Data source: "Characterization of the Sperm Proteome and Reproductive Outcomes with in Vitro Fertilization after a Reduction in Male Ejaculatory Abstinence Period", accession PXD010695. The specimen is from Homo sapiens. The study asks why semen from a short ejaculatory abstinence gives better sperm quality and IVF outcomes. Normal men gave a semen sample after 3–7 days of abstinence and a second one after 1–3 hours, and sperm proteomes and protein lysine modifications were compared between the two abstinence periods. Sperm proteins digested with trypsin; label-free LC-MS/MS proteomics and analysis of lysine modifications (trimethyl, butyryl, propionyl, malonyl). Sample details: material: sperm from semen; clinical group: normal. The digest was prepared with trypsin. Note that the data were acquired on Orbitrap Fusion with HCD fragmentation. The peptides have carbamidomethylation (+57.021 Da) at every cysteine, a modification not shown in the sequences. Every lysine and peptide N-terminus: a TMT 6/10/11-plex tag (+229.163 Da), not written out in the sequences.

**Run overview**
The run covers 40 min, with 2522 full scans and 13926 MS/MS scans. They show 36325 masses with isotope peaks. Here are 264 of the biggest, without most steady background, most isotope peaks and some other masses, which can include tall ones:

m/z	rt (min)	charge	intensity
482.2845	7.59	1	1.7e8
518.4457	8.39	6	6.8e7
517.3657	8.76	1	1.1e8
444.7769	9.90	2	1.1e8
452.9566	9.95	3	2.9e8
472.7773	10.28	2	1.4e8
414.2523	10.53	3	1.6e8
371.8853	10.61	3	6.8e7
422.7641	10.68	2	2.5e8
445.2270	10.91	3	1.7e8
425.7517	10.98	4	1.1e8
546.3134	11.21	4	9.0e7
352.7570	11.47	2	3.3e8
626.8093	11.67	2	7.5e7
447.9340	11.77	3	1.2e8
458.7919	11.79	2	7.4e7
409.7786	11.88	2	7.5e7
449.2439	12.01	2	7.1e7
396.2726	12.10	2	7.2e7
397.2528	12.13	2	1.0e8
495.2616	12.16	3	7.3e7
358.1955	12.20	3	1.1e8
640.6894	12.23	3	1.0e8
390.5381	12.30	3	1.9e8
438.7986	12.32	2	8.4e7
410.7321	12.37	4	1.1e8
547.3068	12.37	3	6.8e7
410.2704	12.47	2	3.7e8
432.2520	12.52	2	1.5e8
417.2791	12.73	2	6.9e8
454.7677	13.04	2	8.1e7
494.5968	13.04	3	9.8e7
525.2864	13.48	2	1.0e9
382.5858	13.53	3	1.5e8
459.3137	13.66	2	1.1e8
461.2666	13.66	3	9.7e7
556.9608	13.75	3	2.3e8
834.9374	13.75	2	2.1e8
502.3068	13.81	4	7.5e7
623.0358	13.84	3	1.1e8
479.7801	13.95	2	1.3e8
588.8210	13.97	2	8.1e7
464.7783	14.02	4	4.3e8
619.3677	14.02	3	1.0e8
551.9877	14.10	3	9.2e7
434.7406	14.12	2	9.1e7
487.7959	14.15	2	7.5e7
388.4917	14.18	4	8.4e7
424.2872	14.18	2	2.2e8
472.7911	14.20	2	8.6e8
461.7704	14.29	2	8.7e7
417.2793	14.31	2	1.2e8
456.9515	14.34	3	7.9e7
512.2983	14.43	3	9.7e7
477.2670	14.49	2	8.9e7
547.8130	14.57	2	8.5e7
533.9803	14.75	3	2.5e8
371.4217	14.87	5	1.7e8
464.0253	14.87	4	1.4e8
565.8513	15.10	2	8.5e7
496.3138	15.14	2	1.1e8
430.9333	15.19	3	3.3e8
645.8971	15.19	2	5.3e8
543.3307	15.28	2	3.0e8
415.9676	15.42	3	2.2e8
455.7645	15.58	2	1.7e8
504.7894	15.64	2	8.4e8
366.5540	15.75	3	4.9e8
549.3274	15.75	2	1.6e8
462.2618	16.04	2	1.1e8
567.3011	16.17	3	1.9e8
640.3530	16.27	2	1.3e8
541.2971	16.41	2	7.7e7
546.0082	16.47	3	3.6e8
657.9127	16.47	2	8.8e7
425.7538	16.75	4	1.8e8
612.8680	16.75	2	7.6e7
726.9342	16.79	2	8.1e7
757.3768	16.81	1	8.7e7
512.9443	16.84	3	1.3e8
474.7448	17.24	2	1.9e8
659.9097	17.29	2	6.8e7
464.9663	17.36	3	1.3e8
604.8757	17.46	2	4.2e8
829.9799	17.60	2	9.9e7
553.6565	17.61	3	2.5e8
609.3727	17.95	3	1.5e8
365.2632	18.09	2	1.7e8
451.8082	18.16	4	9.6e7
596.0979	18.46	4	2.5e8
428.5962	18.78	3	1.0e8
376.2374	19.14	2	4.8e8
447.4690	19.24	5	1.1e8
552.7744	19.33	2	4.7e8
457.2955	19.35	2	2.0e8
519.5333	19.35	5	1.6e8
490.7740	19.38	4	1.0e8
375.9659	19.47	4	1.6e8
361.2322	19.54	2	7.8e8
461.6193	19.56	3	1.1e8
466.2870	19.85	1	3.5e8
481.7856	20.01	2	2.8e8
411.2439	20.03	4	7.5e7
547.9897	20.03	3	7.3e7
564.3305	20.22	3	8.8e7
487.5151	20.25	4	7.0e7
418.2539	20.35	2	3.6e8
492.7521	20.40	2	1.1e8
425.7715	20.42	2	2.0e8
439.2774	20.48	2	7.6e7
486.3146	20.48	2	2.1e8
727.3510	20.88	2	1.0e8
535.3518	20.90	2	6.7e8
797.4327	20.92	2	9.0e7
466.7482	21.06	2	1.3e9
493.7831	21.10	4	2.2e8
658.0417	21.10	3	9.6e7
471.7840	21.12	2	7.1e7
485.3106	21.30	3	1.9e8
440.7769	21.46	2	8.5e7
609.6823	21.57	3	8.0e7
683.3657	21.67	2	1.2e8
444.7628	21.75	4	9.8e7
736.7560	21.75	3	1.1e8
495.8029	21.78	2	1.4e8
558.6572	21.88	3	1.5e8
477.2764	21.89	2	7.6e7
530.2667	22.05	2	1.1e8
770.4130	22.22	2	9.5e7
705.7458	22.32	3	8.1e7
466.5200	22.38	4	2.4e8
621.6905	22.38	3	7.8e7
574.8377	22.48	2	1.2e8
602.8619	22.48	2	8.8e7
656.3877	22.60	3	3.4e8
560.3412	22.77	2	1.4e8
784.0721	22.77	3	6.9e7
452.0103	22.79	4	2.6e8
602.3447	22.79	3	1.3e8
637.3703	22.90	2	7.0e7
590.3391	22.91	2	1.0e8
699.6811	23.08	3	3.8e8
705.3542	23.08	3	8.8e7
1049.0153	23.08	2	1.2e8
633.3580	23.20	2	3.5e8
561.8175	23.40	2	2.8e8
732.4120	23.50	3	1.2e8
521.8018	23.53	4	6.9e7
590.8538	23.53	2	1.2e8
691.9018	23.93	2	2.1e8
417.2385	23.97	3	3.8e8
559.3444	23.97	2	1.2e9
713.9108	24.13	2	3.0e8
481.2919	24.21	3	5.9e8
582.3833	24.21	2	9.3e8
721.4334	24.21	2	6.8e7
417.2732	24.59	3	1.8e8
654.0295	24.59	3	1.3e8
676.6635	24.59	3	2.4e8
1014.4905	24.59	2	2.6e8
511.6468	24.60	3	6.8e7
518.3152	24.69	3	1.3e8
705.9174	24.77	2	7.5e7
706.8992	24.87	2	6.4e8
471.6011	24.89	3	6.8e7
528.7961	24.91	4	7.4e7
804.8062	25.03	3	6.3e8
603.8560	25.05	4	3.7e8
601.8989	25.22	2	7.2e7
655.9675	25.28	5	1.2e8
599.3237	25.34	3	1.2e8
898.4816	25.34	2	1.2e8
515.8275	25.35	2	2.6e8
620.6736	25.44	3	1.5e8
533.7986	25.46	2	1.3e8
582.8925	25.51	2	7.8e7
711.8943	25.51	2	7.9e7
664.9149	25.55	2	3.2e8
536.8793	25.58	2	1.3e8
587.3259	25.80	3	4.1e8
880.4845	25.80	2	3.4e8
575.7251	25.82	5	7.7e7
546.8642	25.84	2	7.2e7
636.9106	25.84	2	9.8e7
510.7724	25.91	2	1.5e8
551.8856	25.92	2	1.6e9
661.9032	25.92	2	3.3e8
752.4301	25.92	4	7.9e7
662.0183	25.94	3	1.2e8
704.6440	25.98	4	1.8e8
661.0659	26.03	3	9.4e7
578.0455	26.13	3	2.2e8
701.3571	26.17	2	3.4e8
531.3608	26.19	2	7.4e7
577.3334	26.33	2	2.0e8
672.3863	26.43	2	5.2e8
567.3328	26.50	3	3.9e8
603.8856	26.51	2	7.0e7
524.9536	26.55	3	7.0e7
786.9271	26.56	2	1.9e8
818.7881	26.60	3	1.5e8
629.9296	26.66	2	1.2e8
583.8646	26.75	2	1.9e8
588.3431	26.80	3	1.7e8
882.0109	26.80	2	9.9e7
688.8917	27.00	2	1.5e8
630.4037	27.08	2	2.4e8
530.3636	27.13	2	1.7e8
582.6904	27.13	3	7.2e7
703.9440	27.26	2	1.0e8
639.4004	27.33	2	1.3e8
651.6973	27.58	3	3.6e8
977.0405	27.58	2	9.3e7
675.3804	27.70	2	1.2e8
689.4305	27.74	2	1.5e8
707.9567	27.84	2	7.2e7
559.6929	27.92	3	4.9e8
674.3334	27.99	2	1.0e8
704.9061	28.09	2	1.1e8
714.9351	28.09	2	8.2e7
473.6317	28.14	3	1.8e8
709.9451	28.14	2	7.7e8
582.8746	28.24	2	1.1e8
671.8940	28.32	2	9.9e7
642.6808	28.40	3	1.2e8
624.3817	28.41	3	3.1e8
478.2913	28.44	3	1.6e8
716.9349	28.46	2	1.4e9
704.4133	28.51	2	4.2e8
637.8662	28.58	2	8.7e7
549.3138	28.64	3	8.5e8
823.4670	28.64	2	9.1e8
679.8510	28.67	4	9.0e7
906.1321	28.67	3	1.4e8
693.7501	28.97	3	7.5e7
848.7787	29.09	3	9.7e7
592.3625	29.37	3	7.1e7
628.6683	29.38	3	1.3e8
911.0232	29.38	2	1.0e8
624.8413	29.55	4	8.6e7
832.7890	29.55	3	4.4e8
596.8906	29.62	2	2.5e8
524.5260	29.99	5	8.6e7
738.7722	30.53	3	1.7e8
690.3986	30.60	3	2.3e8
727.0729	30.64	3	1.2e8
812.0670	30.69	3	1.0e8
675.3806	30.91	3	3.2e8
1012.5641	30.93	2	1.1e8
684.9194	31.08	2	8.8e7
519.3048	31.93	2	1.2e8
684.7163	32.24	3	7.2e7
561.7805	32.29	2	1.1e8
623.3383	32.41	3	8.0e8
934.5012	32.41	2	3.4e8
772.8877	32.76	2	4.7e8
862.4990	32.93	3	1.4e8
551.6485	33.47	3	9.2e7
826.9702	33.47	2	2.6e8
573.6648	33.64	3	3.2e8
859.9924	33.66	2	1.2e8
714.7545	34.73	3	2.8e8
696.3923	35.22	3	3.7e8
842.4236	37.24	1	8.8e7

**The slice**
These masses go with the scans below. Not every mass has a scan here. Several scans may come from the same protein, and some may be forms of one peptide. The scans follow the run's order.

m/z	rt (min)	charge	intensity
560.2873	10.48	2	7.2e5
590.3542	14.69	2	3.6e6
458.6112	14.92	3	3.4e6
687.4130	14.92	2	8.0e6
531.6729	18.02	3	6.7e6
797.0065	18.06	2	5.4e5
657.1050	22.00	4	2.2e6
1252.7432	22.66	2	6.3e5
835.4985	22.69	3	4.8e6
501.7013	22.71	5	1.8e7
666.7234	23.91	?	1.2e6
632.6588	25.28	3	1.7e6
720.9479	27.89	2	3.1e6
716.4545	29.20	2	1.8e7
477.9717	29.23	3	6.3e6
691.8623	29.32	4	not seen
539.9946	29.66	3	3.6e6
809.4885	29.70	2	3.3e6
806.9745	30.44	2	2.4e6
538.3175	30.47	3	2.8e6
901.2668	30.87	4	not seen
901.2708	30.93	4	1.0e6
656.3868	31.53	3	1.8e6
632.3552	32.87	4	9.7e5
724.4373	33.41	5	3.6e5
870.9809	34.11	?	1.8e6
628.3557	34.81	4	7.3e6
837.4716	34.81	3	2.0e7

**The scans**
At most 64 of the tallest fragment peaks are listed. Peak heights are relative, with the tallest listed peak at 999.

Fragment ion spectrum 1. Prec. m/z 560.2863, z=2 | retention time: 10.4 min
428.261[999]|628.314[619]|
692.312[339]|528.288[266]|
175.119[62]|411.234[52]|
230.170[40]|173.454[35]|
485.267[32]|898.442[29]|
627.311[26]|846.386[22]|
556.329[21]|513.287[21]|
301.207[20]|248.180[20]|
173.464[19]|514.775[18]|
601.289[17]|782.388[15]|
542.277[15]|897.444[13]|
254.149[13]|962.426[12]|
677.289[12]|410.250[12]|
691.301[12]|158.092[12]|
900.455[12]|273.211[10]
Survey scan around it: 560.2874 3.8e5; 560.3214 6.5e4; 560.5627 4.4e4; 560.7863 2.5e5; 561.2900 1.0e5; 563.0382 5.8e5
Fragment matches:
y_1 +R	175.119
y_4 +PGV	428.261
b_1 +A	301.207
b_4 +M(+15.99)ED	692.312
b_6 +PG	846.386
y_1-NH3	158.092
y_4-H2O	410.250
y_4-NH3	411.234
b_3-CH4SO	513.287
b_4-CH4SO	628.314
b_6-CH4SO	782.388
a_1	273.211
precursor-CH4SO²⁺	528.288
internal-PGV	254.149
tag ion	230.170
Ranking:
1. AM(+15.99)EDPGVR (prob. 0.98)

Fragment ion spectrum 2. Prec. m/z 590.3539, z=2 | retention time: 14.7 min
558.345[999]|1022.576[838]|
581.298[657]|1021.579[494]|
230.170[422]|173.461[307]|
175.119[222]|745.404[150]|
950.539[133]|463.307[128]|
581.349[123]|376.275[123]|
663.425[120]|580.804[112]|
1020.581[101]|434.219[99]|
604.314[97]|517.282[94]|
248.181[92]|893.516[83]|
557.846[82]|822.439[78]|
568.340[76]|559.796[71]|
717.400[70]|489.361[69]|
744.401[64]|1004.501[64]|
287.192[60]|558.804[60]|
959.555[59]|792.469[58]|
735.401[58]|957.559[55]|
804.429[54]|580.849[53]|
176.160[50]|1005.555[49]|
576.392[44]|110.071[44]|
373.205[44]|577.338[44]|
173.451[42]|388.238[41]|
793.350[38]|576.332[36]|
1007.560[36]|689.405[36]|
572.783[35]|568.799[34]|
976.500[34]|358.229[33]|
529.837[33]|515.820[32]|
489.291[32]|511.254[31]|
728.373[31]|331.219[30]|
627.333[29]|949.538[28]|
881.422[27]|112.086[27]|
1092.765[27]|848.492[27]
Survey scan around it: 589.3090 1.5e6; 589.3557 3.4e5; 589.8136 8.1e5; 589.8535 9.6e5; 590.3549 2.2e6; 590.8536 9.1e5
Fragment matches:
y_1 +K	376.275
y_2 +S	463.307
y_3 +I	576.392
y_4 +S	663.425
y_5 +E	792.469
y_6 +T	893.516
b_1 +G	287.192
b_2 +T	388.238
b_3 +E	517.282
b_4 +S	604.314
b_5 +I	717.400
b_6 +S	804.429
a_3	489.291
a_5	689.405
precursor-H2O²⁺	581.349
tag ion	230.170
Ranking:
1. GTESISK (prob. 0.99)

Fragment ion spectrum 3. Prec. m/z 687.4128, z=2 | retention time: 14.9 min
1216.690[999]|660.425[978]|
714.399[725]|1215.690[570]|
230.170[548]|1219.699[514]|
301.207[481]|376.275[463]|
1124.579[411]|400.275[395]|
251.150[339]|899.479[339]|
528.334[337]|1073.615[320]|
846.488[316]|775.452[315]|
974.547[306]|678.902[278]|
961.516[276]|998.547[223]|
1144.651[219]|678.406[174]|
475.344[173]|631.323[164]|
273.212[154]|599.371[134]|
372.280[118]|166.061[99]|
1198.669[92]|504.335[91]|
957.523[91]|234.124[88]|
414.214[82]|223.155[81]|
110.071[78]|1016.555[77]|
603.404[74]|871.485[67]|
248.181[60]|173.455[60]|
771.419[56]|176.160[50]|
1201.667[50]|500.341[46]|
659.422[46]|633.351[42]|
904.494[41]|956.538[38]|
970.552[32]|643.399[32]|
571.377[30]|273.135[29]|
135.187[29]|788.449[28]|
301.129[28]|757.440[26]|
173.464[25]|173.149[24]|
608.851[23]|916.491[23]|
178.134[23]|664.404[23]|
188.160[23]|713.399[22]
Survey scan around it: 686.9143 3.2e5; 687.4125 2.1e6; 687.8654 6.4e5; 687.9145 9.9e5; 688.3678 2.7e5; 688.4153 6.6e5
Fragment matches:
y_1 +K	376.275
y_2 +V	475.344
y_3 +Q	603.404
y_4 +G	660.425
y_5 +D	775.452
y_6 +A	846.488
y_7 +Q	974.547
y_8 +V	1073.615
b_1 +A	301.207
b_2 +V	400.275
b_3 +Q	528.334
b_4 +A	599.371
b_5 +D	714.399
b_6 +G	771.419
b_7 +Q	899.479
b_8 +V	998.547
y_4-NH3	643.399
y_5-H2O	757.440
y_7-H2O	956.538
y_7-NH3	957.523
a_1	273.212
a_2	372.280
a_3	500.341
a_4	571.377
a_7	871.485
a_8	970.552
precursor-H2O²⁺	678.406
precursor-NH3²⁺	678.902
tag ion	230.170
Ranking:
1. AVQADGQVK (prob. 0.99)

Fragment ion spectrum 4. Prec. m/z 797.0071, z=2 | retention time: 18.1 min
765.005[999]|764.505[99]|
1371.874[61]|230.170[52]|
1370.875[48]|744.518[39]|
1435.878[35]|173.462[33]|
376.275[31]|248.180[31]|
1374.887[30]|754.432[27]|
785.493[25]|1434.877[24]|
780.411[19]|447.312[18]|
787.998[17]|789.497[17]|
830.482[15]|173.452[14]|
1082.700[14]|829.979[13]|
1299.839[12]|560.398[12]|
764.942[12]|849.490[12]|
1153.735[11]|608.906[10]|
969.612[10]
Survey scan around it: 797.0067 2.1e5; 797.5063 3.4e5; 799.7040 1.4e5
Fragment matches:
y_1 +K	376.275
y_2 +A	447.312
y_3 +I	560.398
y_5 +AI	744.518
y_7²⁺ +KD	608.906
b_3 +M(+15.99)KD	849.490
b_3-CH4SO	785.493
b_5-CH4SO	969.612
b_6-CH4SO	1082.700
b_7-CH4SO	1153.735
precursor-CH4SO²⁺	765.005
precursor-H2O²⁺	787.998
tag ion	230.170
Ranking:
1. M(+15.99)KDAIIAK (prob. 0.90)

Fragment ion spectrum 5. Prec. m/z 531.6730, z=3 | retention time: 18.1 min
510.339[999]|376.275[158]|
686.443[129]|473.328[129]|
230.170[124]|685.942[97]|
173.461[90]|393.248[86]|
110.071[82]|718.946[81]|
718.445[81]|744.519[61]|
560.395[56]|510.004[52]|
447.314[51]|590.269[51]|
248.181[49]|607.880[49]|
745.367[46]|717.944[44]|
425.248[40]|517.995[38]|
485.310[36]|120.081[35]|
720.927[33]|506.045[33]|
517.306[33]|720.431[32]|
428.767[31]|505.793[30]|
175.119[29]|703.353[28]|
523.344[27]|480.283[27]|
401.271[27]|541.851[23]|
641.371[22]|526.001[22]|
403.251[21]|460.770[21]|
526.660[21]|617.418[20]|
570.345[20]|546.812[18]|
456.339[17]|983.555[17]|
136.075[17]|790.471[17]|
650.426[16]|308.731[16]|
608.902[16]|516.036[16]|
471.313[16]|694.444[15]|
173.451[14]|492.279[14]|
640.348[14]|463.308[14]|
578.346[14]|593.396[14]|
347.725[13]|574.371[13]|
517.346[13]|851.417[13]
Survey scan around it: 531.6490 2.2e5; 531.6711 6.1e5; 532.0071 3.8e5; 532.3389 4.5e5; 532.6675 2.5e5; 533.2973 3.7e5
The same neutral mass as scan 4, in a different charge state and at about the same time. The peaks in common include that scan's y_1, y_2, y_3, y_5 and y_7²⁺.
Fragment matches:
y_1 +K	376.275
y_2 +A	447.314
y_3 +I	560.395
y_5 +AI	744.519
y_7²⁺ +KD	608.902
b_3²⁺ +M(+15.99)KD	425.248
b_4²⁺ +A	460.770
b_5²⁺ +I	517.306
precursor-CH4SO³⁺	510.339
precursor-NH3³⁺	526.001
tag ion	230.170
Ranking:
1. M(+15.99)KDAIIAK (prob. 0.90)

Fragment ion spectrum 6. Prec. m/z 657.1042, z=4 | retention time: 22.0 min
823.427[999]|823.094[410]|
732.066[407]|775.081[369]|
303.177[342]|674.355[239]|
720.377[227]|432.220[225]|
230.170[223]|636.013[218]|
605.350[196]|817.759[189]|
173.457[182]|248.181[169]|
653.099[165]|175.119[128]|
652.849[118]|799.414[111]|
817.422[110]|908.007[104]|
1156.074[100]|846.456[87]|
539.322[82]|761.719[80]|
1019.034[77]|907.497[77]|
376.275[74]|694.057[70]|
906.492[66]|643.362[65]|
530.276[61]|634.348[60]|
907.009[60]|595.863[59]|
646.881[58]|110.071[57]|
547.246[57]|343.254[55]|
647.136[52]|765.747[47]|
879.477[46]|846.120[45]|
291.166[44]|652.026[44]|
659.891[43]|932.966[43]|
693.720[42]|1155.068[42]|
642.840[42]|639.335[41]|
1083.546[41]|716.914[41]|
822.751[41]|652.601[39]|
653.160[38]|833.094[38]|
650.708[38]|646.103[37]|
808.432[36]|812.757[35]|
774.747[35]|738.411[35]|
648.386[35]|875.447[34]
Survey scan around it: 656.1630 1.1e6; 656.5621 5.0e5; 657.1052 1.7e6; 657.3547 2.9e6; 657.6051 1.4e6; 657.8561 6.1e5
Fragment matches:
y_1 +R	175.119
y_2 +Q	303.177
y_3 +E	432.220
y_4 +D	547.246
y_11³⁺	636.013
y_12³⁺ +D	674.355
y_14³⁺ +FD	761.719
b_1 +L	343.254
b_3 +FD	605.350
b_4 +D	720.377
b_5²⁺ +K	539.322
b_6²⁺ +L	595.863
b_7²⁺ +Q	659.891
b_8²⁺ +N	716.914
b_10³⁺ +CK	650.708
b_11³⁺ +E	693.720
b_12³⁺ +D	732.066
b_13³⁺ +E	775.081
b_14³⁺ +Q	817.759
precursor-H2O⁴⁺	652.601
precursor-NH3⁴⁺	652.849
tag ion	230.170
precursor-NH3⁴⁺ M+1	653.099
b_11³⁺ M+1	694.057
Ranking:
1. LFDDKLQNCKEDEQR (prob. 0.99)

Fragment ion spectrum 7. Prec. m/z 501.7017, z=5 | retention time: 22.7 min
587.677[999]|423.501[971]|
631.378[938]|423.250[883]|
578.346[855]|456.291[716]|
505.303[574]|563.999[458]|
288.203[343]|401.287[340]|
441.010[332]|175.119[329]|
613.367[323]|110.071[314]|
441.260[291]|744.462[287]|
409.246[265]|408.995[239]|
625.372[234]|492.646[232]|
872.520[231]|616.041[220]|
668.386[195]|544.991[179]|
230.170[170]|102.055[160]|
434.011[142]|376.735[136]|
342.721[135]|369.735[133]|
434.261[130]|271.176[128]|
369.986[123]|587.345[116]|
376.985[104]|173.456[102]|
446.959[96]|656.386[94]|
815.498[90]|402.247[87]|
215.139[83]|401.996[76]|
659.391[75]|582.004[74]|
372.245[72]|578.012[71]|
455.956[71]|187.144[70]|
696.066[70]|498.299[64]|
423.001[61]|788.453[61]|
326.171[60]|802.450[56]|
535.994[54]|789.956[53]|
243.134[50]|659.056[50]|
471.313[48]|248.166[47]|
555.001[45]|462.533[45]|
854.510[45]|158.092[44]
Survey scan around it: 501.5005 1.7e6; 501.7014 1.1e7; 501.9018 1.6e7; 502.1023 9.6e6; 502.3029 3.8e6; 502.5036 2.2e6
Fragment matches:
y_1 +R	175.119
y_2 +L	288.203
y_3 +L	401.287
y_5 +ET	631.378
y_6 +L	744.462
y_7 +A	815.498
y_8 +G	872.520
b_2 +AA	372.245
b_3 +V	471.313
b_5²⁺ +GR	342.721
b_8²⁺ +PLD	505.303
b_9³⁺ +K	456.291
b_11³⁺ +HE	544.991
b_12³⁺ +G	563.999
b_13³⁺ +A	587.677
b_14³⁺ +L	625.372
b_15³⁺ +E	668.386
y_1-NH3	158.092
y_2-NH3	271.176
y_5-H2O	613.367
y_8-H2O	854.510
precursor-NH3⁵⁺	498.299
internal-TL-CO	187.144
internal-TL	215.139
internal-LE	243.134
internal-PLD	326.171
immonium E	102.055
immonium H	110.071
tag ion	230.170
Ranking:
1. AAVGRPLDKHEGALETLLR (prob. 0.99)

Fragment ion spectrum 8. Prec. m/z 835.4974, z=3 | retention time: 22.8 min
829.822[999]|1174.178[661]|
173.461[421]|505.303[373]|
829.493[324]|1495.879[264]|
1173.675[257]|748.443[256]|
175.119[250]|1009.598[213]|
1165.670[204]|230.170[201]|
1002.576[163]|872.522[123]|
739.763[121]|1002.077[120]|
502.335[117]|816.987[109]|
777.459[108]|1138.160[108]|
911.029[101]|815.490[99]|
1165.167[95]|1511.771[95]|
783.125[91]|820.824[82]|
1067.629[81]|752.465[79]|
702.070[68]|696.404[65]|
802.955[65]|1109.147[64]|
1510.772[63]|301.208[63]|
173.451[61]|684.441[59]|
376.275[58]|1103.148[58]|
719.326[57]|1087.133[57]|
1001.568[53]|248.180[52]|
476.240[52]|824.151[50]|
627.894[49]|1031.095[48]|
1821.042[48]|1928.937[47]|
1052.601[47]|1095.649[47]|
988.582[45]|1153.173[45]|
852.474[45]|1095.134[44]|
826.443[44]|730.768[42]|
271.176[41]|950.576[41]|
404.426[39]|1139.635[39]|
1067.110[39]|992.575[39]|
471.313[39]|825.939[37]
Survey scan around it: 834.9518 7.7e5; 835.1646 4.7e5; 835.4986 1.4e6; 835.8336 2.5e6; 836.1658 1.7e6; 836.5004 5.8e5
Same neutral mass as scan 7, at another charge and at about the same time. Recurring here: that scan's b_3, b_8²⁺, y_1 and y_8.
Fragment matches:
y_1 +R	175.119
y_4 +TLL	502.335
y_8	872.522
y_9 +E	1001.568
y_11 +KH	1495.879
y_11²⁺	748.443
y_14 +PLD	1821.042
y_14²⁺	911.029
b_1 +A	301.208
b_3 +AV	471.313
b_5 +GR	684.441
b_8 +PLD	1009.598
b_8²⁺	505.303
b_10²⁺ +KH	752.465
b_11²⁺ +E	816.987
b_15²⁺	1002.077
b_16²⁺ +T	1052.601
b_17²⁺ +L	1109.147
y_2-NH3	271.176
b_8-NH3	992.575
precursor-H2O³⁺	829.493
precursor-NH3³⁺	829.822
tag ion	230.170
b_15²⁺ M+1	1002.576
Ranking:
1. AAVGRPLDKHEGALETLLR (prob. 0.99)

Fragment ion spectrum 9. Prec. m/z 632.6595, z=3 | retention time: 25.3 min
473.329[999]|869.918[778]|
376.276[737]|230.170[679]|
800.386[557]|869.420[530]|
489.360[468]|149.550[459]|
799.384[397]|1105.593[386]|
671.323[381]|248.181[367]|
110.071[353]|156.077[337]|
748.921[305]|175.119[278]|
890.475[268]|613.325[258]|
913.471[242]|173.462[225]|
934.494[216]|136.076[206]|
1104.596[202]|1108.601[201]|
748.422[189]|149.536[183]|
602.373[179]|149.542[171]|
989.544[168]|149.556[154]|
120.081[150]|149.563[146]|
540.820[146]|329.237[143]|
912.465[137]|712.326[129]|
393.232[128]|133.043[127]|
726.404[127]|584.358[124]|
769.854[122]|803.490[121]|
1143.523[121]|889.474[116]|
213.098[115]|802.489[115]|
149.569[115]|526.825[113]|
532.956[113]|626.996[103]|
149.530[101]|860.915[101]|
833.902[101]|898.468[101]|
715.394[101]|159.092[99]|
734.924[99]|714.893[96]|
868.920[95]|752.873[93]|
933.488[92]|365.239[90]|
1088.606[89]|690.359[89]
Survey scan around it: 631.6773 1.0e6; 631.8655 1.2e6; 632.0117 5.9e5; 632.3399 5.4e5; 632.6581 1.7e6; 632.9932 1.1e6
Fragment matches:
y_1 +K	376.276
y_2 +P	473.329
y_8²⁺	613.325
b_1 +Y	393.232
b_3 +YD	671.323
b_4 +Q	799.384
b_5 +I	912.465
a_1	365.239
immonium C(cam)	133.043
immonium Y	136.076
tag ion	230.170
Ranking:
1. YYDQICSIEPK, carrying a sodium ion in place of a proton (+21.982 Da) at an undetermined site (prob. 0.90)

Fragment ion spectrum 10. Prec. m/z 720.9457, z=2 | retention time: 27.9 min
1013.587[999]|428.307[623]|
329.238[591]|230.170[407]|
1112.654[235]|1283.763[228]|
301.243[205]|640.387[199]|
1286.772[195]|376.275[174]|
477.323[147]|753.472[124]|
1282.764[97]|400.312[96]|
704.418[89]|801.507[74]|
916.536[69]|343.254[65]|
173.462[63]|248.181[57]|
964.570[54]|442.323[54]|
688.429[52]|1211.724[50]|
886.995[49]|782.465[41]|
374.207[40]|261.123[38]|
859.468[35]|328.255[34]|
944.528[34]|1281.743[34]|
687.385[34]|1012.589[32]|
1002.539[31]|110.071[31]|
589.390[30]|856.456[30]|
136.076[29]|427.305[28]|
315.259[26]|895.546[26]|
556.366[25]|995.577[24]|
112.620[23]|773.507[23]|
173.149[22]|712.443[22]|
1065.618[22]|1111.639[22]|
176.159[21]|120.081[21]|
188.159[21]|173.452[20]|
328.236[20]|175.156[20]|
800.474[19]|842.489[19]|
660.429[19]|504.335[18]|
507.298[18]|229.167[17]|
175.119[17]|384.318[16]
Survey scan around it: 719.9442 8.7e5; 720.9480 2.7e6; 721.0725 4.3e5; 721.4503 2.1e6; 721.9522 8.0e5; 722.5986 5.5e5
Fragment matches:
y_1 +K	376.275
y_2 +T	477.323
y_3 +Y	640.387
y_4 +L	753.472
y_5 +Y	916.536
y_6 +P	1013.587
y_6²⁺	507.298
y_7 +V	1112.654
b_1 +V	329.238
b_2 +V	428.307
b_4 +PY	688.429
b_5 +L	801.507
b_6 +Y	964.570
b_7 +T	1065.618
y_6-H2O	995.577
a_1	301.243
a_2	400.312
a_4	660.429
a_5	773.507
internal-PY	261.123
internal-PYL	374.207
immonium Y	136.076
tag ion	230.170
Ranking:
1. VVPYLYTK (prob. 0.99)

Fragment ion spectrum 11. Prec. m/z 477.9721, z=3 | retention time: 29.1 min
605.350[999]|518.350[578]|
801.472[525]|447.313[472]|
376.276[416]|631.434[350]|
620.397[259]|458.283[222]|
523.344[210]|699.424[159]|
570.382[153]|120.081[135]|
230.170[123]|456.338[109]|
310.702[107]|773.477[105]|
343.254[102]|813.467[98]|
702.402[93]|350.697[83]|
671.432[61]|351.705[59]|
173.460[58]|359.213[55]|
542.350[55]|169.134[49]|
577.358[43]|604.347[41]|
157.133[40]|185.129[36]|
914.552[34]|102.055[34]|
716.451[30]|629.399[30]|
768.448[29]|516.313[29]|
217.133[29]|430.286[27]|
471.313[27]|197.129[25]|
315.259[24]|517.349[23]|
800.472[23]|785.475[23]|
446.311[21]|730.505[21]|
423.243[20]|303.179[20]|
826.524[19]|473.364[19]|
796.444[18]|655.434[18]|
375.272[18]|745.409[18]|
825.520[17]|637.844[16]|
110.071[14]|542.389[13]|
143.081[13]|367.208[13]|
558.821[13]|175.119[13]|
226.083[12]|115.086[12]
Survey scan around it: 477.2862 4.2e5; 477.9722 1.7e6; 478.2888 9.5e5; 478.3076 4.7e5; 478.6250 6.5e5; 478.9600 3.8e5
Fragment matches:
y_1 +K	376.276
y_2 +A	447.313
y_3 +A	518.350
y_4 +L	631.434
y_5 +V	730.505
b_1 +E	359.213
b_2 +V	458.283
b_3 +F	605.350
b_4 +P	702.402
b_5 +V	801.472
b_6 +L	914.552
a_2	430.286
a_3	577.358
a_5	773.477
precursor²⁺	716.451
internal-AA-CO	115.086
internal-AA	143.081
internal-LA-CO	157.133
internal-PV-CO	169.134
internal-LA	185.129
internal-PV	197.129
immonium E	102.055
immonium F	120.081
tag ion	230.170
Ranking:
1. EVFPVLAAK (prob. 0.99)
Further peaks fit a co-eluting peptide: LLNENPFK (3+), giving b_2 456.338, y_2 523.344, b_3 570.382, y_3 620.397, b_4 699.424, b_5 813.467

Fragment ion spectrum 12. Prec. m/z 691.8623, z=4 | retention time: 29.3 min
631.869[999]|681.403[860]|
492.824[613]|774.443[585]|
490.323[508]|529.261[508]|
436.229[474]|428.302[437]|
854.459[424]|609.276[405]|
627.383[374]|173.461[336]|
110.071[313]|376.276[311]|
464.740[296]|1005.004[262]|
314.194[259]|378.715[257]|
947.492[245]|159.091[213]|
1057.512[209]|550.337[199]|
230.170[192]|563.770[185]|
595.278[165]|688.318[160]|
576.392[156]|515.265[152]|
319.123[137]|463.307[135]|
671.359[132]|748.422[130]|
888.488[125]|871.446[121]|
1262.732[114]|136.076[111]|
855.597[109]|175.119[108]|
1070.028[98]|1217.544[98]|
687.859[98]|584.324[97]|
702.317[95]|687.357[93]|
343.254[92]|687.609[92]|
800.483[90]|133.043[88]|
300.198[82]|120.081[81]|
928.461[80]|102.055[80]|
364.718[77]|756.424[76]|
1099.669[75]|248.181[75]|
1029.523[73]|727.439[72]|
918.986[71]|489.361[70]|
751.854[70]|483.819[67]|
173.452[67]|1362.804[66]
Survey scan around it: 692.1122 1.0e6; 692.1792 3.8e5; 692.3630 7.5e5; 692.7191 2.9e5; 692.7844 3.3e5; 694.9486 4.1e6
Fragment matches:
y_1 +R	175.119
y_5	855.597
y_5²⁺	428.302
y_6²⁺ +E	492.824
y_7 +D	1099.669
y_7²⁺	550.337
y_8 +Y	1262.732
y_8²⁺	631.869
y_9²⁺ +V	681.403
y_10²⁺ +W	774.443
y_11²⁺ +C	854.459
y_12²⁺ +E	918.986
y_13²⁺ +G	947.492
y_14²⁺ +D	1005.004
b_1 +L	343.254
b_2 +F	490.323
b_3 +H	627.383
b_3²⁺	314.194
b_4 +E	756.424
b_4²⁺	378.715
b_5 +D	871.446
b_5²⁺	436.229
b_6²⁺ +G	464.740
b_7 +E	1057.512
b_7²⁺	529.261
b_8 +C	1217.544
b_8²⁺	609.276
b_9²⁺ +W	702.317
b_10²⁺ +V	751.854
y_6-H2O²⁺	483.819
a_7	1029.523
precursor-H2O⁴⁺	687.357
precursor-NH3⁴⁺	687.609
immonium E	102.055
immonium H	110.071
immonium F	120.081
immonium C(cam)	133.043
immonium Y	136.076
immonium W	159.091
tag ion	230.170
precursor-NH3⁴⁺ M+1	687.859
Ranking:
1. LFHEDGECWVYDEPLLKR (prob. 0.99)

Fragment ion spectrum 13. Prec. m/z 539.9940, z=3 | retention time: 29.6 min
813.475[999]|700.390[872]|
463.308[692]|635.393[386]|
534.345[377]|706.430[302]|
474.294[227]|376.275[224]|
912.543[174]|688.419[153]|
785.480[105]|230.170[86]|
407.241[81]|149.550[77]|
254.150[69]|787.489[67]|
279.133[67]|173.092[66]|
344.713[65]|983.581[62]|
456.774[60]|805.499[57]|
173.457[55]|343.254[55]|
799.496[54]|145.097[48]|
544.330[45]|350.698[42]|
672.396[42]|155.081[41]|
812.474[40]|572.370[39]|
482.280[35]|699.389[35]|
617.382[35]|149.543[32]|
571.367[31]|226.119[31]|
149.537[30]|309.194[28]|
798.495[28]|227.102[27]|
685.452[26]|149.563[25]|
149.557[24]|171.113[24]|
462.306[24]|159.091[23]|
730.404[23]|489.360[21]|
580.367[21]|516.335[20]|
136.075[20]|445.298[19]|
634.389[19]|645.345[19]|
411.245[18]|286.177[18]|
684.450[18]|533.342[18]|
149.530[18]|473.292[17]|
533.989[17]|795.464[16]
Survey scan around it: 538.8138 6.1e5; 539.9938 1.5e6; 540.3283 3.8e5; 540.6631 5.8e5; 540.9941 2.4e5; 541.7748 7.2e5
Fragment matches:
y_1 +K	376.275
y_2 +S	463.308
y_3 +A	534.345
y_4 +T	635.393
y_5 +A	706.430
y_6 +V	805.499
b_1 +L	343.254
b_2 +M	474.294
b_4 +PE	700.390
b_5 +I	813.475
b_6 +V	912.543
b_7 +A	983.581
y_2-H2O	445.298
y_3-H2O	516.335
y_4-H2O	617.382
y_4-H2O²⁺	309.194
y_5-H2O	688.419
y_5-H2O²⁺	344.713
y_6-H2O	787.489
b_5-H2O	795.464
a_4	672.396
a_5	785.480
precursor-H2O³⁺	533.989
internal-AT-CO	145.097
internal-AT-H2O	155.081
internal-VA	171.113
internal-AT	173.092
internal-PE	227.102
tag ion	230.170
Ranking:
1. LMPEIVATASK (prob. 0.99)

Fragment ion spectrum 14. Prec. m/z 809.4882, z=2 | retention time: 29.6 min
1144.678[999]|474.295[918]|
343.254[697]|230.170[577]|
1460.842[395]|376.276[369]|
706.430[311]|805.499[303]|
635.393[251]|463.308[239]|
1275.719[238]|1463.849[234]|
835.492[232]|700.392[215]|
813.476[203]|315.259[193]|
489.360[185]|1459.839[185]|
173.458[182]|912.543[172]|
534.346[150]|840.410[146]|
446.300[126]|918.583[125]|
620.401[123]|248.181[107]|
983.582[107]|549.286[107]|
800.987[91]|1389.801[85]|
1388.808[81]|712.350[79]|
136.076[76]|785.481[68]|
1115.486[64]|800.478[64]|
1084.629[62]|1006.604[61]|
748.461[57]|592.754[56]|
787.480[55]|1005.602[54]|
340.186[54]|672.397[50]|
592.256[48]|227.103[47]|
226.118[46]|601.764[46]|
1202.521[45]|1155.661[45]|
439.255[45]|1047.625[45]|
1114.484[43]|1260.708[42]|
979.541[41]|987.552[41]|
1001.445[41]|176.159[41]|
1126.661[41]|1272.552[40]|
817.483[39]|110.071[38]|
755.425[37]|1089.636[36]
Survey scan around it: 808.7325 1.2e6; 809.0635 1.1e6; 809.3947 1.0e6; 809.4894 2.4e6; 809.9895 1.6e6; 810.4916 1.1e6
Same neutral mass as scan 13, in a different charge state and at about the same time. The peaks in common include scan 13's b_6, b_7, y_1, y_2, y_3, y_4, y_5 and y_6.
Fragment matches:
y_1 +K	376.276
y_2 +S	463.308
y_3 +A	534.346
y_4 +T	635.393
y_5 +A	706.430
y_6 +V	805.499
y_7 +I	918.583
y_8 +E	1047.625
y_9 +P	1144.678
y_10 +M	1275.719
b_1 +L	343.254
b_2 +M	474.295
b_4 +PE	700.392
b_5 +I	813.476
b_6 +V	912.543
b_7 +A	983.582
b_8 +T	1084.629
b_9 +A	1155.661
y_6-H2O	787.480
y_9-H2O	1126.661
a_1	315.259
a_2	446.300
a_4	672.397
a_5	785.481
precursor-H2O²⁺	800.478
internal-PE	227.103
internal-PEI	340.186
internal-PEIV	439.255
tag ion	230.170
Ranking:
1. LMPEIVATASK (prob. 0.99)

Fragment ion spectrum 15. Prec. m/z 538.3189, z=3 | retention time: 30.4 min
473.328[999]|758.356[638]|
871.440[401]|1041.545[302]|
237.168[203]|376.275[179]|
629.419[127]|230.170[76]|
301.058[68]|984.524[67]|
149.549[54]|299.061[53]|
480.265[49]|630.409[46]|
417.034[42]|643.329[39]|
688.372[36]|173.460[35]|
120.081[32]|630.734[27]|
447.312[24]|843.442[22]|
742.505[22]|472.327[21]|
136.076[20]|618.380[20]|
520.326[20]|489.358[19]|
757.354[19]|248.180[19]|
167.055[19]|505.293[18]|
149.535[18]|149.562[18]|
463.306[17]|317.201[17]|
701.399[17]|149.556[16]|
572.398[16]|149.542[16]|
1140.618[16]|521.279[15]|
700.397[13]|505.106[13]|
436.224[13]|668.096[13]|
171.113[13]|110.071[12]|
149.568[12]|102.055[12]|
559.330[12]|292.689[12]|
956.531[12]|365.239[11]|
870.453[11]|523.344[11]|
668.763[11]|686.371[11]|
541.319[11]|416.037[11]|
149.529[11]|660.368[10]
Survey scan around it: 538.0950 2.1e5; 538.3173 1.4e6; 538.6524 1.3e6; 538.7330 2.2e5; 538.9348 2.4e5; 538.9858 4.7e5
Fragment matches:
y_1 +K	376.275
y_2 +P	473.328
y_2²⁺	237.168
y_3 +V	572.398
y_4 +G	629.419
y_5 +L	742.505
b_1 +S	317.201
b_2 +Y	480.265
b_3 +Y	643.329
b_4 +D	758.356
b_5 +I	871.440
b_6 +L	984.524
b_7 +G	1041.545
b_8 +V	1140.618
a_5	843.442
a_6	956.531
internal-LG	171.113
immonium Y	136.076
tag ion	230.170
Ranking:
1. SYYDILGVPK (prob. 0.99)

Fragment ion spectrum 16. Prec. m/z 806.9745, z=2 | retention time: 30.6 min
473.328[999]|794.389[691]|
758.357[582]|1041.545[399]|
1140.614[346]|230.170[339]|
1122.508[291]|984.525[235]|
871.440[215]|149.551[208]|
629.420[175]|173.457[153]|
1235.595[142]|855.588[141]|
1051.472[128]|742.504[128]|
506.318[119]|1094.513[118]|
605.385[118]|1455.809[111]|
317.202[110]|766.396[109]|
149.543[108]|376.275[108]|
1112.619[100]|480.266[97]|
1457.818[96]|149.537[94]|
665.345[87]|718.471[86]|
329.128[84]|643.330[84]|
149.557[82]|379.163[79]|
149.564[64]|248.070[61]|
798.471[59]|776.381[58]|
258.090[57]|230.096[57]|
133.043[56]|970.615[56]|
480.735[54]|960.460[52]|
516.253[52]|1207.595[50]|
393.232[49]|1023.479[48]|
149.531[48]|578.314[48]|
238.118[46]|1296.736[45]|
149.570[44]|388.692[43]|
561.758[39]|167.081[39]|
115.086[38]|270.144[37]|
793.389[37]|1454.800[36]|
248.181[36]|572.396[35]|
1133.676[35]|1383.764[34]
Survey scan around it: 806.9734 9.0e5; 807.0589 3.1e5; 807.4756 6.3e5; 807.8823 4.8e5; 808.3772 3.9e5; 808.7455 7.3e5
The same neutral mass as scan 15, in a different charge state and at about the same time. Recurring here: scan 15's b_6, b_7, b_8, y_1, y_2, y_3, y_4 and y_5.
Fragment matches:
y_1 +K	376.275
y_2 +P	473.328
y_3 +V	572.396
y_4 +G	629.420
y_5 +L	742.504
y_6 +I	855.588
y_7 +D	970.615
y_8 +Y	1133.676
y_9 +Y	1296.736
b_1 +S	317.202
b_2 +Y	480.266
b_3 +Y	643.330
b_4 +D	758.357
b_5 +I	871.440
b_6 +L	984.525
b_7 +G	1041.545
b_8 +V	1140.614
a_8	1112.619
tag ion	230.170
Ranking:
1. SYYDILGVPK (prob. 0.99)

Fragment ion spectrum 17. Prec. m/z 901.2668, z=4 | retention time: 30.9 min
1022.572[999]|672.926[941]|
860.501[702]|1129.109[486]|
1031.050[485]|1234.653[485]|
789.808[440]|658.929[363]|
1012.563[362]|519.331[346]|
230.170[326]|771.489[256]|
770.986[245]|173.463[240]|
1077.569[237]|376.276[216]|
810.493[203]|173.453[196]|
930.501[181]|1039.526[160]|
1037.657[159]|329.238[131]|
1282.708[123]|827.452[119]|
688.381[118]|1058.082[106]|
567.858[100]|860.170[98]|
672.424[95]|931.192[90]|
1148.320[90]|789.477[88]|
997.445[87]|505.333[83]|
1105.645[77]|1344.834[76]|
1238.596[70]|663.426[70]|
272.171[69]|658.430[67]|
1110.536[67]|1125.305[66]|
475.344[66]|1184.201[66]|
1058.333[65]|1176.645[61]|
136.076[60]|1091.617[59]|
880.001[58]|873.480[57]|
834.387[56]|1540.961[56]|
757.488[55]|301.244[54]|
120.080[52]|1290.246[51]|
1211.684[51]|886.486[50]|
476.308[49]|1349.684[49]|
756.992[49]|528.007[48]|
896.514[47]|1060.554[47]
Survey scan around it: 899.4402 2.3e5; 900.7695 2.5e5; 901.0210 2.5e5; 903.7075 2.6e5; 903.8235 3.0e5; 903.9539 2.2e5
Fragment matches:
y_1 +K	376.276
y_2 +V	475.344
y_4 +ST	663.426
y_5 +F	810.493
y_7 +PD	1022.572
y_9 +PD	1234.653
y_10 +D	1349.684
y_14²⁺	1031.050
y_16²⁺ +PV	1129.109
y_19²⁺ +PPI	1282.708
y_23³⁺	1091.617
b_1 +V	329.238
b_2 +F	476.308
b_5 +GFK	1037.657
b_5²⁺	519.331
b_6²⁺ +P	567.858
b_8 +PI	1344.834
b_8²⁺	672.926
b_10 +PV	1540.961
b_10²⁺	770.986
b_15²⁺	1184.201
b_15³⁺	789.808
b_17²⁺ +PD	1290.246
b_17³⁺	860.501
b_19³⁺ +PD	931.192
y_17-H2O²⁺	1176.645
a_1	301.244
a_3	505.333
precursor-H2O⁴⁺	896.514
internal-PEQKD	827.452
immonium F	120.080
tag ion	230.170
b_10²⁺ M+1	771.489
Ranking:
1. VFGFKPPIPVPEQKDPDPDFSTVK as its M+1 isotope (prob. 0.99)

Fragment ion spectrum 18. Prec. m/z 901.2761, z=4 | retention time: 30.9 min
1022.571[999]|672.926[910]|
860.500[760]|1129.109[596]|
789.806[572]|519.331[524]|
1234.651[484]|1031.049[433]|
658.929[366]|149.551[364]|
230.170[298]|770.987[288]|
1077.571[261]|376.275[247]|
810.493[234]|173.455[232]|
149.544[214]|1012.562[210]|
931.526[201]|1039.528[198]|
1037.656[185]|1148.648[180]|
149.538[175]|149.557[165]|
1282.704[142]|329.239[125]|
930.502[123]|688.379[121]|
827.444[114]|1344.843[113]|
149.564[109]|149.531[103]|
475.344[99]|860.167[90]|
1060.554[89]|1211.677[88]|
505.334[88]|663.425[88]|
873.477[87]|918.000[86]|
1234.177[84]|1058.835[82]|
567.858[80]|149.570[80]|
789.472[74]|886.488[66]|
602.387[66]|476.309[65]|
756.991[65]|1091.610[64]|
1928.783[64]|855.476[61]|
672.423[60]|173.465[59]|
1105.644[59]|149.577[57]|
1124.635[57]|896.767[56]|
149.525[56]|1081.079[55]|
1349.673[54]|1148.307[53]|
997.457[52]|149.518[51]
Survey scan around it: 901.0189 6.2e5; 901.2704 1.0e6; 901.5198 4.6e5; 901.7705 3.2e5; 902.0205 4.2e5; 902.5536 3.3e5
Fragment matches:
y_1 +K	376.275
y_2 +V	475.344
y_4 +ST	663.425
y_5 +F	810.493
y_7 +PD	1022.571
y_9 +PD	1234.651
y_10 +D	1349.673
y_12²⁺ +QK	918.000
y_14²⁺ +PE	1031.049
y_16²⁺ +PV	1129.109
y_18²⁺ +PI	1234.177
y_19²⁺ +P	1282.704
y_19³⁺	855.476
y_23³⁺	1091.610
b_1 +V	329.239
b_2 +F	476.309
b_5 +GFK	1037.656
b_5²⁺	519.331
b_6²⁺ +P	567.858
b_8 +PI	1344.843
b_8²⁺	672.926
b_10²⁺ +PV	770.987
b_15³⁺	789.806
b_17³⁺ +PD	860.500
a_3	505.334
precursor-NH3⁴⁺	896.767
internal-FKP	602.387
internal-PEQKD	827.444
tag ion	230.170
Ranking:
1. VFGFKPPIPVPEQKDPDPDFSTVK as its M+1 isotope (prob. 0.90)

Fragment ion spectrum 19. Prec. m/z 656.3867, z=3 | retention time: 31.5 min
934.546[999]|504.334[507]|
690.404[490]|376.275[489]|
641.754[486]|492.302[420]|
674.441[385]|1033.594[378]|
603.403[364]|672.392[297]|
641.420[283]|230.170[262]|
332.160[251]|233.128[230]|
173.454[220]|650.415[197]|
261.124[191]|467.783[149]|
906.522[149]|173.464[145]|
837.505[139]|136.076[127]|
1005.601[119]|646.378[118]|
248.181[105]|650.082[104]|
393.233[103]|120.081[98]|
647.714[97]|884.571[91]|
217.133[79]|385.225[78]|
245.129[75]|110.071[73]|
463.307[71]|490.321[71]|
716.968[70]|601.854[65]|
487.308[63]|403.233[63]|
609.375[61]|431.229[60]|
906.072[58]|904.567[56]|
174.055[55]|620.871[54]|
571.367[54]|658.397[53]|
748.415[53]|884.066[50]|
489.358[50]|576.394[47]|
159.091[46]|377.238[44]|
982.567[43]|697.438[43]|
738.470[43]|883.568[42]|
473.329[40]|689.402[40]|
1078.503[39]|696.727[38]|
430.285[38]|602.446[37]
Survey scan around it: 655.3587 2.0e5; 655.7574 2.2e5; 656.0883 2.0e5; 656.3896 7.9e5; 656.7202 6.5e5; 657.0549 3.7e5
Fragment matches:
y_1 +K	376.275
y_2 +Q	504.334
y_3 +V	603.403
y_4 +A	674.441
y_5 +Y	837.505
y_6²⁺ +P	467.783
b_1 +Y	393.233
b_2 +V	492.302
b_4 +PT	690.404
b_7 +PFV	1033.594
y_2-NH3	487.308
b_4-H2O	672.392
a_7	1005.601
internal-PF-CO	217.133
internal-PY-CO	233.128
internal-PF	245.129
internal-PY	261.124
internal-PYA	332.160
internal-VPYA	431.229
immonium F	120.081
immonium Y	136.076
tag ion	230.170
Ranking:
1. YVPTPFVPYAVQK (prob. 0.99)

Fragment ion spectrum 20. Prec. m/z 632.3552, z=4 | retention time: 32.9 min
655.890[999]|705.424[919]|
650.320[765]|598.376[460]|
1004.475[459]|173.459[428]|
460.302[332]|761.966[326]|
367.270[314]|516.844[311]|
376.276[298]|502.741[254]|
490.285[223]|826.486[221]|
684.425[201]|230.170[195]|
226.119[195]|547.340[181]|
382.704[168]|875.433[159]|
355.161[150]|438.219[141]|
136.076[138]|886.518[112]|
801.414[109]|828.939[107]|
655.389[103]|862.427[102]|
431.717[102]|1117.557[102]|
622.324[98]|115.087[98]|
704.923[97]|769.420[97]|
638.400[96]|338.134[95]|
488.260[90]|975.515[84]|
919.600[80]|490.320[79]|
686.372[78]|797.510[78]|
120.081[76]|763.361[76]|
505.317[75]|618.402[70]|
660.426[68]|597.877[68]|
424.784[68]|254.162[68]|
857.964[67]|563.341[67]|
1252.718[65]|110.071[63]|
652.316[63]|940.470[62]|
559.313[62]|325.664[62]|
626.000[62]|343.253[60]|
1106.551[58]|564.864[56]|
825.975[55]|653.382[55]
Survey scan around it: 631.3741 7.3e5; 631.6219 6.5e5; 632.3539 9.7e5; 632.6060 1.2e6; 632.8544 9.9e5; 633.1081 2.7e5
Fragment matches:
y_1 +K	376.276
y_2²⁺ +K	367.270
y_3²⁺ +D	424.784
y_4 +A	919.600
y_4²⁺	460.302
y_5²⁺ +I	516.844
y_6²⁺ +Y	598.376
y_7²⁺ +D	655.890
y_8²⁺ +V	705.424
y_9²⁺ +I	761.966
y_10²⁺ +E	826.486
b_1 +L	343.253
b_2 +M(+15.99)	490.285
b_3 +C	650.320
b_5 +PQ	875.433
b_6 +E	1004.475
b_7 +I	1117.557
b_6-CH4SO	940.470
a_3	622.324
internal-PQ	226.119
internal-PQE	355.161
immonium Y	136.076
tag ion	230.170
Ranking:
1. LM(+15.99)CPQEIVDYIADKK (prob. 0.99)

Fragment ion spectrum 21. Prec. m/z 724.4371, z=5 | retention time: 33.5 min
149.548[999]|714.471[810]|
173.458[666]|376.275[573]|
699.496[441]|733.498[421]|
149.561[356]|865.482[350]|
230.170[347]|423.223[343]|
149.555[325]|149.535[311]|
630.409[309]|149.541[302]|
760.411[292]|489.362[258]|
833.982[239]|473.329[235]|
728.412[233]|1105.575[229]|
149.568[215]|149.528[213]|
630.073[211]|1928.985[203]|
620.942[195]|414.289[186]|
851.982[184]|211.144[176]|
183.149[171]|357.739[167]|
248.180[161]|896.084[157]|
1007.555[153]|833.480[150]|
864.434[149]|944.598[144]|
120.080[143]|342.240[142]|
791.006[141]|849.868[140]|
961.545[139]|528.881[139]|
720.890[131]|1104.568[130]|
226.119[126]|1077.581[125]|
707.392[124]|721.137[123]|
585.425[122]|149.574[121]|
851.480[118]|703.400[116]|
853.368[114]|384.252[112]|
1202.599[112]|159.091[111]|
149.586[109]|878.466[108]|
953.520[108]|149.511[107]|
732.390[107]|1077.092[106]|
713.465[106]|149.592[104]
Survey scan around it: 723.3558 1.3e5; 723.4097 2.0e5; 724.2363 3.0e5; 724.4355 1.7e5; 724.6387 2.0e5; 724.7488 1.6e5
Fragment matches:
y_1 +K	376.275
y_2 +L	489.362
y_4 +PI	699.496
y_5²⁺ +K	528.881
y_6²⁺ +I	585.425
y_7²⁺ +A	620.942
y_9²⁺ +PQ	733.498
y_10²⁺ +D	791.006
y_12²⁺ +PL	896.084
y_13²⁺ +P	944.598
y_13³⁺	630.073
b_8²⁺	760.411
b_10²⁺ +PL	865.482
b_12-H2O²⁺	953.520
internal-DPLP	423.223
immonium W	159.091
tag ion	230.170
y_13³⁺ M+1	630.409
Ranking:
1. M(+15.99)IWWANKDPLPPLDPQAIKPILK as its M+1 isotope (prob. 0.98)

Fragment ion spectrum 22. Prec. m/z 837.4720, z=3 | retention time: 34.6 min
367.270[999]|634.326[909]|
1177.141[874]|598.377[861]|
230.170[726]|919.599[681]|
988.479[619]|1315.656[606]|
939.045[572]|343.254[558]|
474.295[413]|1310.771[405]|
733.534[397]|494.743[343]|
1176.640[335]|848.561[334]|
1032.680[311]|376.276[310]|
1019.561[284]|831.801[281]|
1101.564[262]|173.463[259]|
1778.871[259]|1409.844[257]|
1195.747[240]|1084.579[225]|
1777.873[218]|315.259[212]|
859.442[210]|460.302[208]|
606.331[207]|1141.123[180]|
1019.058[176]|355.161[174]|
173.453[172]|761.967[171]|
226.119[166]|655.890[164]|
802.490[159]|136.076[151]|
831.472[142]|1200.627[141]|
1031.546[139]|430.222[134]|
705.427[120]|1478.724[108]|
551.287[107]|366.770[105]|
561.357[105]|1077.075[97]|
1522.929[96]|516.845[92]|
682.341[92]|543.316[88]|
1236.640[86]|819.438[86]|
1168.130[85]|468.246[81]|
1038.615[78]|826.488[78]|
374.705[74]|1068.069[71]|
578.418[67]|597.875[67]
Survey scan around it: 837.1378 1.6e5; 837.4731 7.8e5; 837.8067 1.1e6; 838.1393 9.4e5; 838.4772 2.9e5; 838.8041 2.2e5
Relative to scan 20, this peptide measures about 16.00 Da lighter. Shared peaks include scan 20's y_4, y_4²⁺, y_5²⁺, y_6²⁺, y_7²⁺, y_8²⁺, y_9²⁺ and y_10²⁺. Moved by the same mass: scan 20's b_2 to 474.295, b_3 to 634.326, b_5 to 859.442, b_6 to 988.479, b_7 to 1101.564.
Fragment matches:
y_1 +K	376.276
y_2 +K	733.534
y_2²⁺	367.270
y_3 +D	848.561
y_4 +A	919.599
y_4²⁺	460.302
y_5 +I	1032.680
y_5²⁺	516.845
y_6 +Y	1195.747
y_6²⁺	598.377
y_7 +D	1310.771
y_7²⁺	655.890
y_8 +V	1409.844
y_8²⁺	705.427
y_9 +I	1522.929
y_9²⁺	761.967
y_10²⁺ +E	826.488
y_12²⁺ +PQ	939.045
y_13²⁺ +C	1019.058
y_14²⁺ +M	1084.579
b_1 +L	343.254
b_2 +M	474.295
b_3 +C	634.326
b_5 +PQ	859.442
b_6 +E	988.479
b_7 +I	1101.564
b_8 +V	1200.627
b_9 +D	1315.656
b_10 +Y	1478.724
b_13 +IAD	1777.873
b_14²⁺ +K	1068.069
a_1	315.259
a_3	606.331
precursor-H2O³⁺	831.472
precursor-NH3³⁺	831.801
internal-PQ	226.119
internal-PQE	355.161
internal-PQEI	468.246
internal-PQEIVD	682.341
immonium Y	136.076
tag ion	230.170
y_13²⁺ M+1	1019.561
b_13 M+1	1778.871
Ranking:
1. LMCPQEIVDYIADKK (prob. 0.99)

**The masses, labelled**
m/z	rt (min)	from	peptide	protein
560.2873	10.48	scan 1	AM(+15.99)EDPGVR	GCN1
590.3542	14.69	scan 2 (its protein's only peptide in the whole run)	GTESISK	FKBP3 (rests on one peptide)
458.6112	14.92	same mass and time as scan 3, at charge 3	AVQADGQVK	PDCD6IP
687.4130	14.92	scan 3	AVQADGQVK	PDCD6IP
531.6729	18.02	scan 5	M(+15.99)KDAIIAK	PDCD6IP
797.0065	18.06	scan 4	M(+15.99)KDAIIAK	PDCD6IP
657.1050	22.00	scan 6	LFDDKLQNCKEDEQR	OSBPL9
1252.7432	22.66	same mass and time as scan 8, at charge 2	AAVGRPLDKHEGALETLLR	PDCD6IP
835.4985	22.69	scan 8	AAVGRPLDKHEGALETLLR	PDCD6IP
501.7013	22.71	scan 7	AAVGRPLDKHEGALETLLR	PDCD6IP
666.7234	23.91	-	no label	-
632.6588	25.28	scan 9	YYDQICSIEPK with a sodium ion in place of a proton (+21.982 Da) (unlocalised)	PDCD6IP
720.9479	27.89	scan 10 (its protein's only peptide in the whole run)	VVPYLYTK	ADGB (rests on one peptide)
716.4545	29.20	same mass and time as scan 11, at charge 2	EVFPVLAAK	PDCD6IP
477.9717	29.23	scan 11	EVFPVLAAK	PDCD6IP
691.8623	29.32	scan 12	LFHEDGECWVYDEPLLKR	OSBPL9
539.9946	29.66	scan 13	LMPEIVATASK	GCN1
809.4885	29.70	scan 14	LMPEIVATASK	GCN1
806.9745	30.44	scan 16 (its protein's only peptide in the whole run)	SYYDILGVPK	DNAJB9 (rests on one peptide)
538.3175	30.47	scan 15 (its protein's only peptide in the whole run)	SYYDILGVPK	DNAJB9 (rests on one peptide)
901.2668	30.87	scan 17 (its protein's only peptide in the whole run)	VFGFKPPIPVPEQKDPDPDFSTVK as its M+1 isotope	PGM2L1 (rests on one peptide)
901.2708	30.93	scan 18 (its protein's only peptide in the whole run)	VFGFKPPIPVPEQKDPDPDFSTVK as its M+1 isotope	PGM2L1 (rests on one peptide)
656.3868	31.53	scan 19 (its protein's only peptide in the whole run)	YVPTPFVPYAVQK	PGM2L1 (rests on one peptide)
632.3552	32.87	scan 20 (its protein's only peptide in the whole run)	LM(+15.99)CPQEIVDYIADKK	NDUFAB1 (rests on one peptide)
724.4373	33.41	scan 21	M(+15.99)IWWANKDPLPPLDPQAIKPILK as its M+1 isotope	GCN1
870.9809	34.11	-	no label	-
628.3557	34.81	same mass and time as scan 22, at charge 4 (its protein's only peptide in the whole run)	LMCPQEIVDYIADKK	NDUFAB1 (rests on one peptide)
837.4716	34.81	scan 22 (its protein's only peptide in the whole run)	LMCPQEIVDYIADKK	NDUFAB1 (rests on one peptide)

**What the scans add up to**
- Scans 1, 13, 14 and 21: 3 peptides of Stalled ribosome sensor GCN1 (GCN1, Q92616). These scans cover residues 1735-1745, 2394-2401 and 2573-2595 of its 2671 residues.
- Scans 3, 4, 5, 7, 8, 9 and 11: 5 peptides of Programmed cell death 6-interacting protein (PDCD6IP, Q8WUM4). These scans cover residues 52-81, 208-215, 240-248 and 502-510 of its 868 residues.
- Scans 6 and 12: 2 peptides of Oxysterol-binding protein-related protein 9 (OSBPL9, Q96SU4). These scans cover residues 139-153 and 713-730 of its 736 residues.
- Scans 17, 18 and 19: 2 peptides of Glucose 1,6-bisphosphate synthase (PGM2L1, Q6PCE3). These scans cover residues 151-163 and 279-302 of its 622 residues.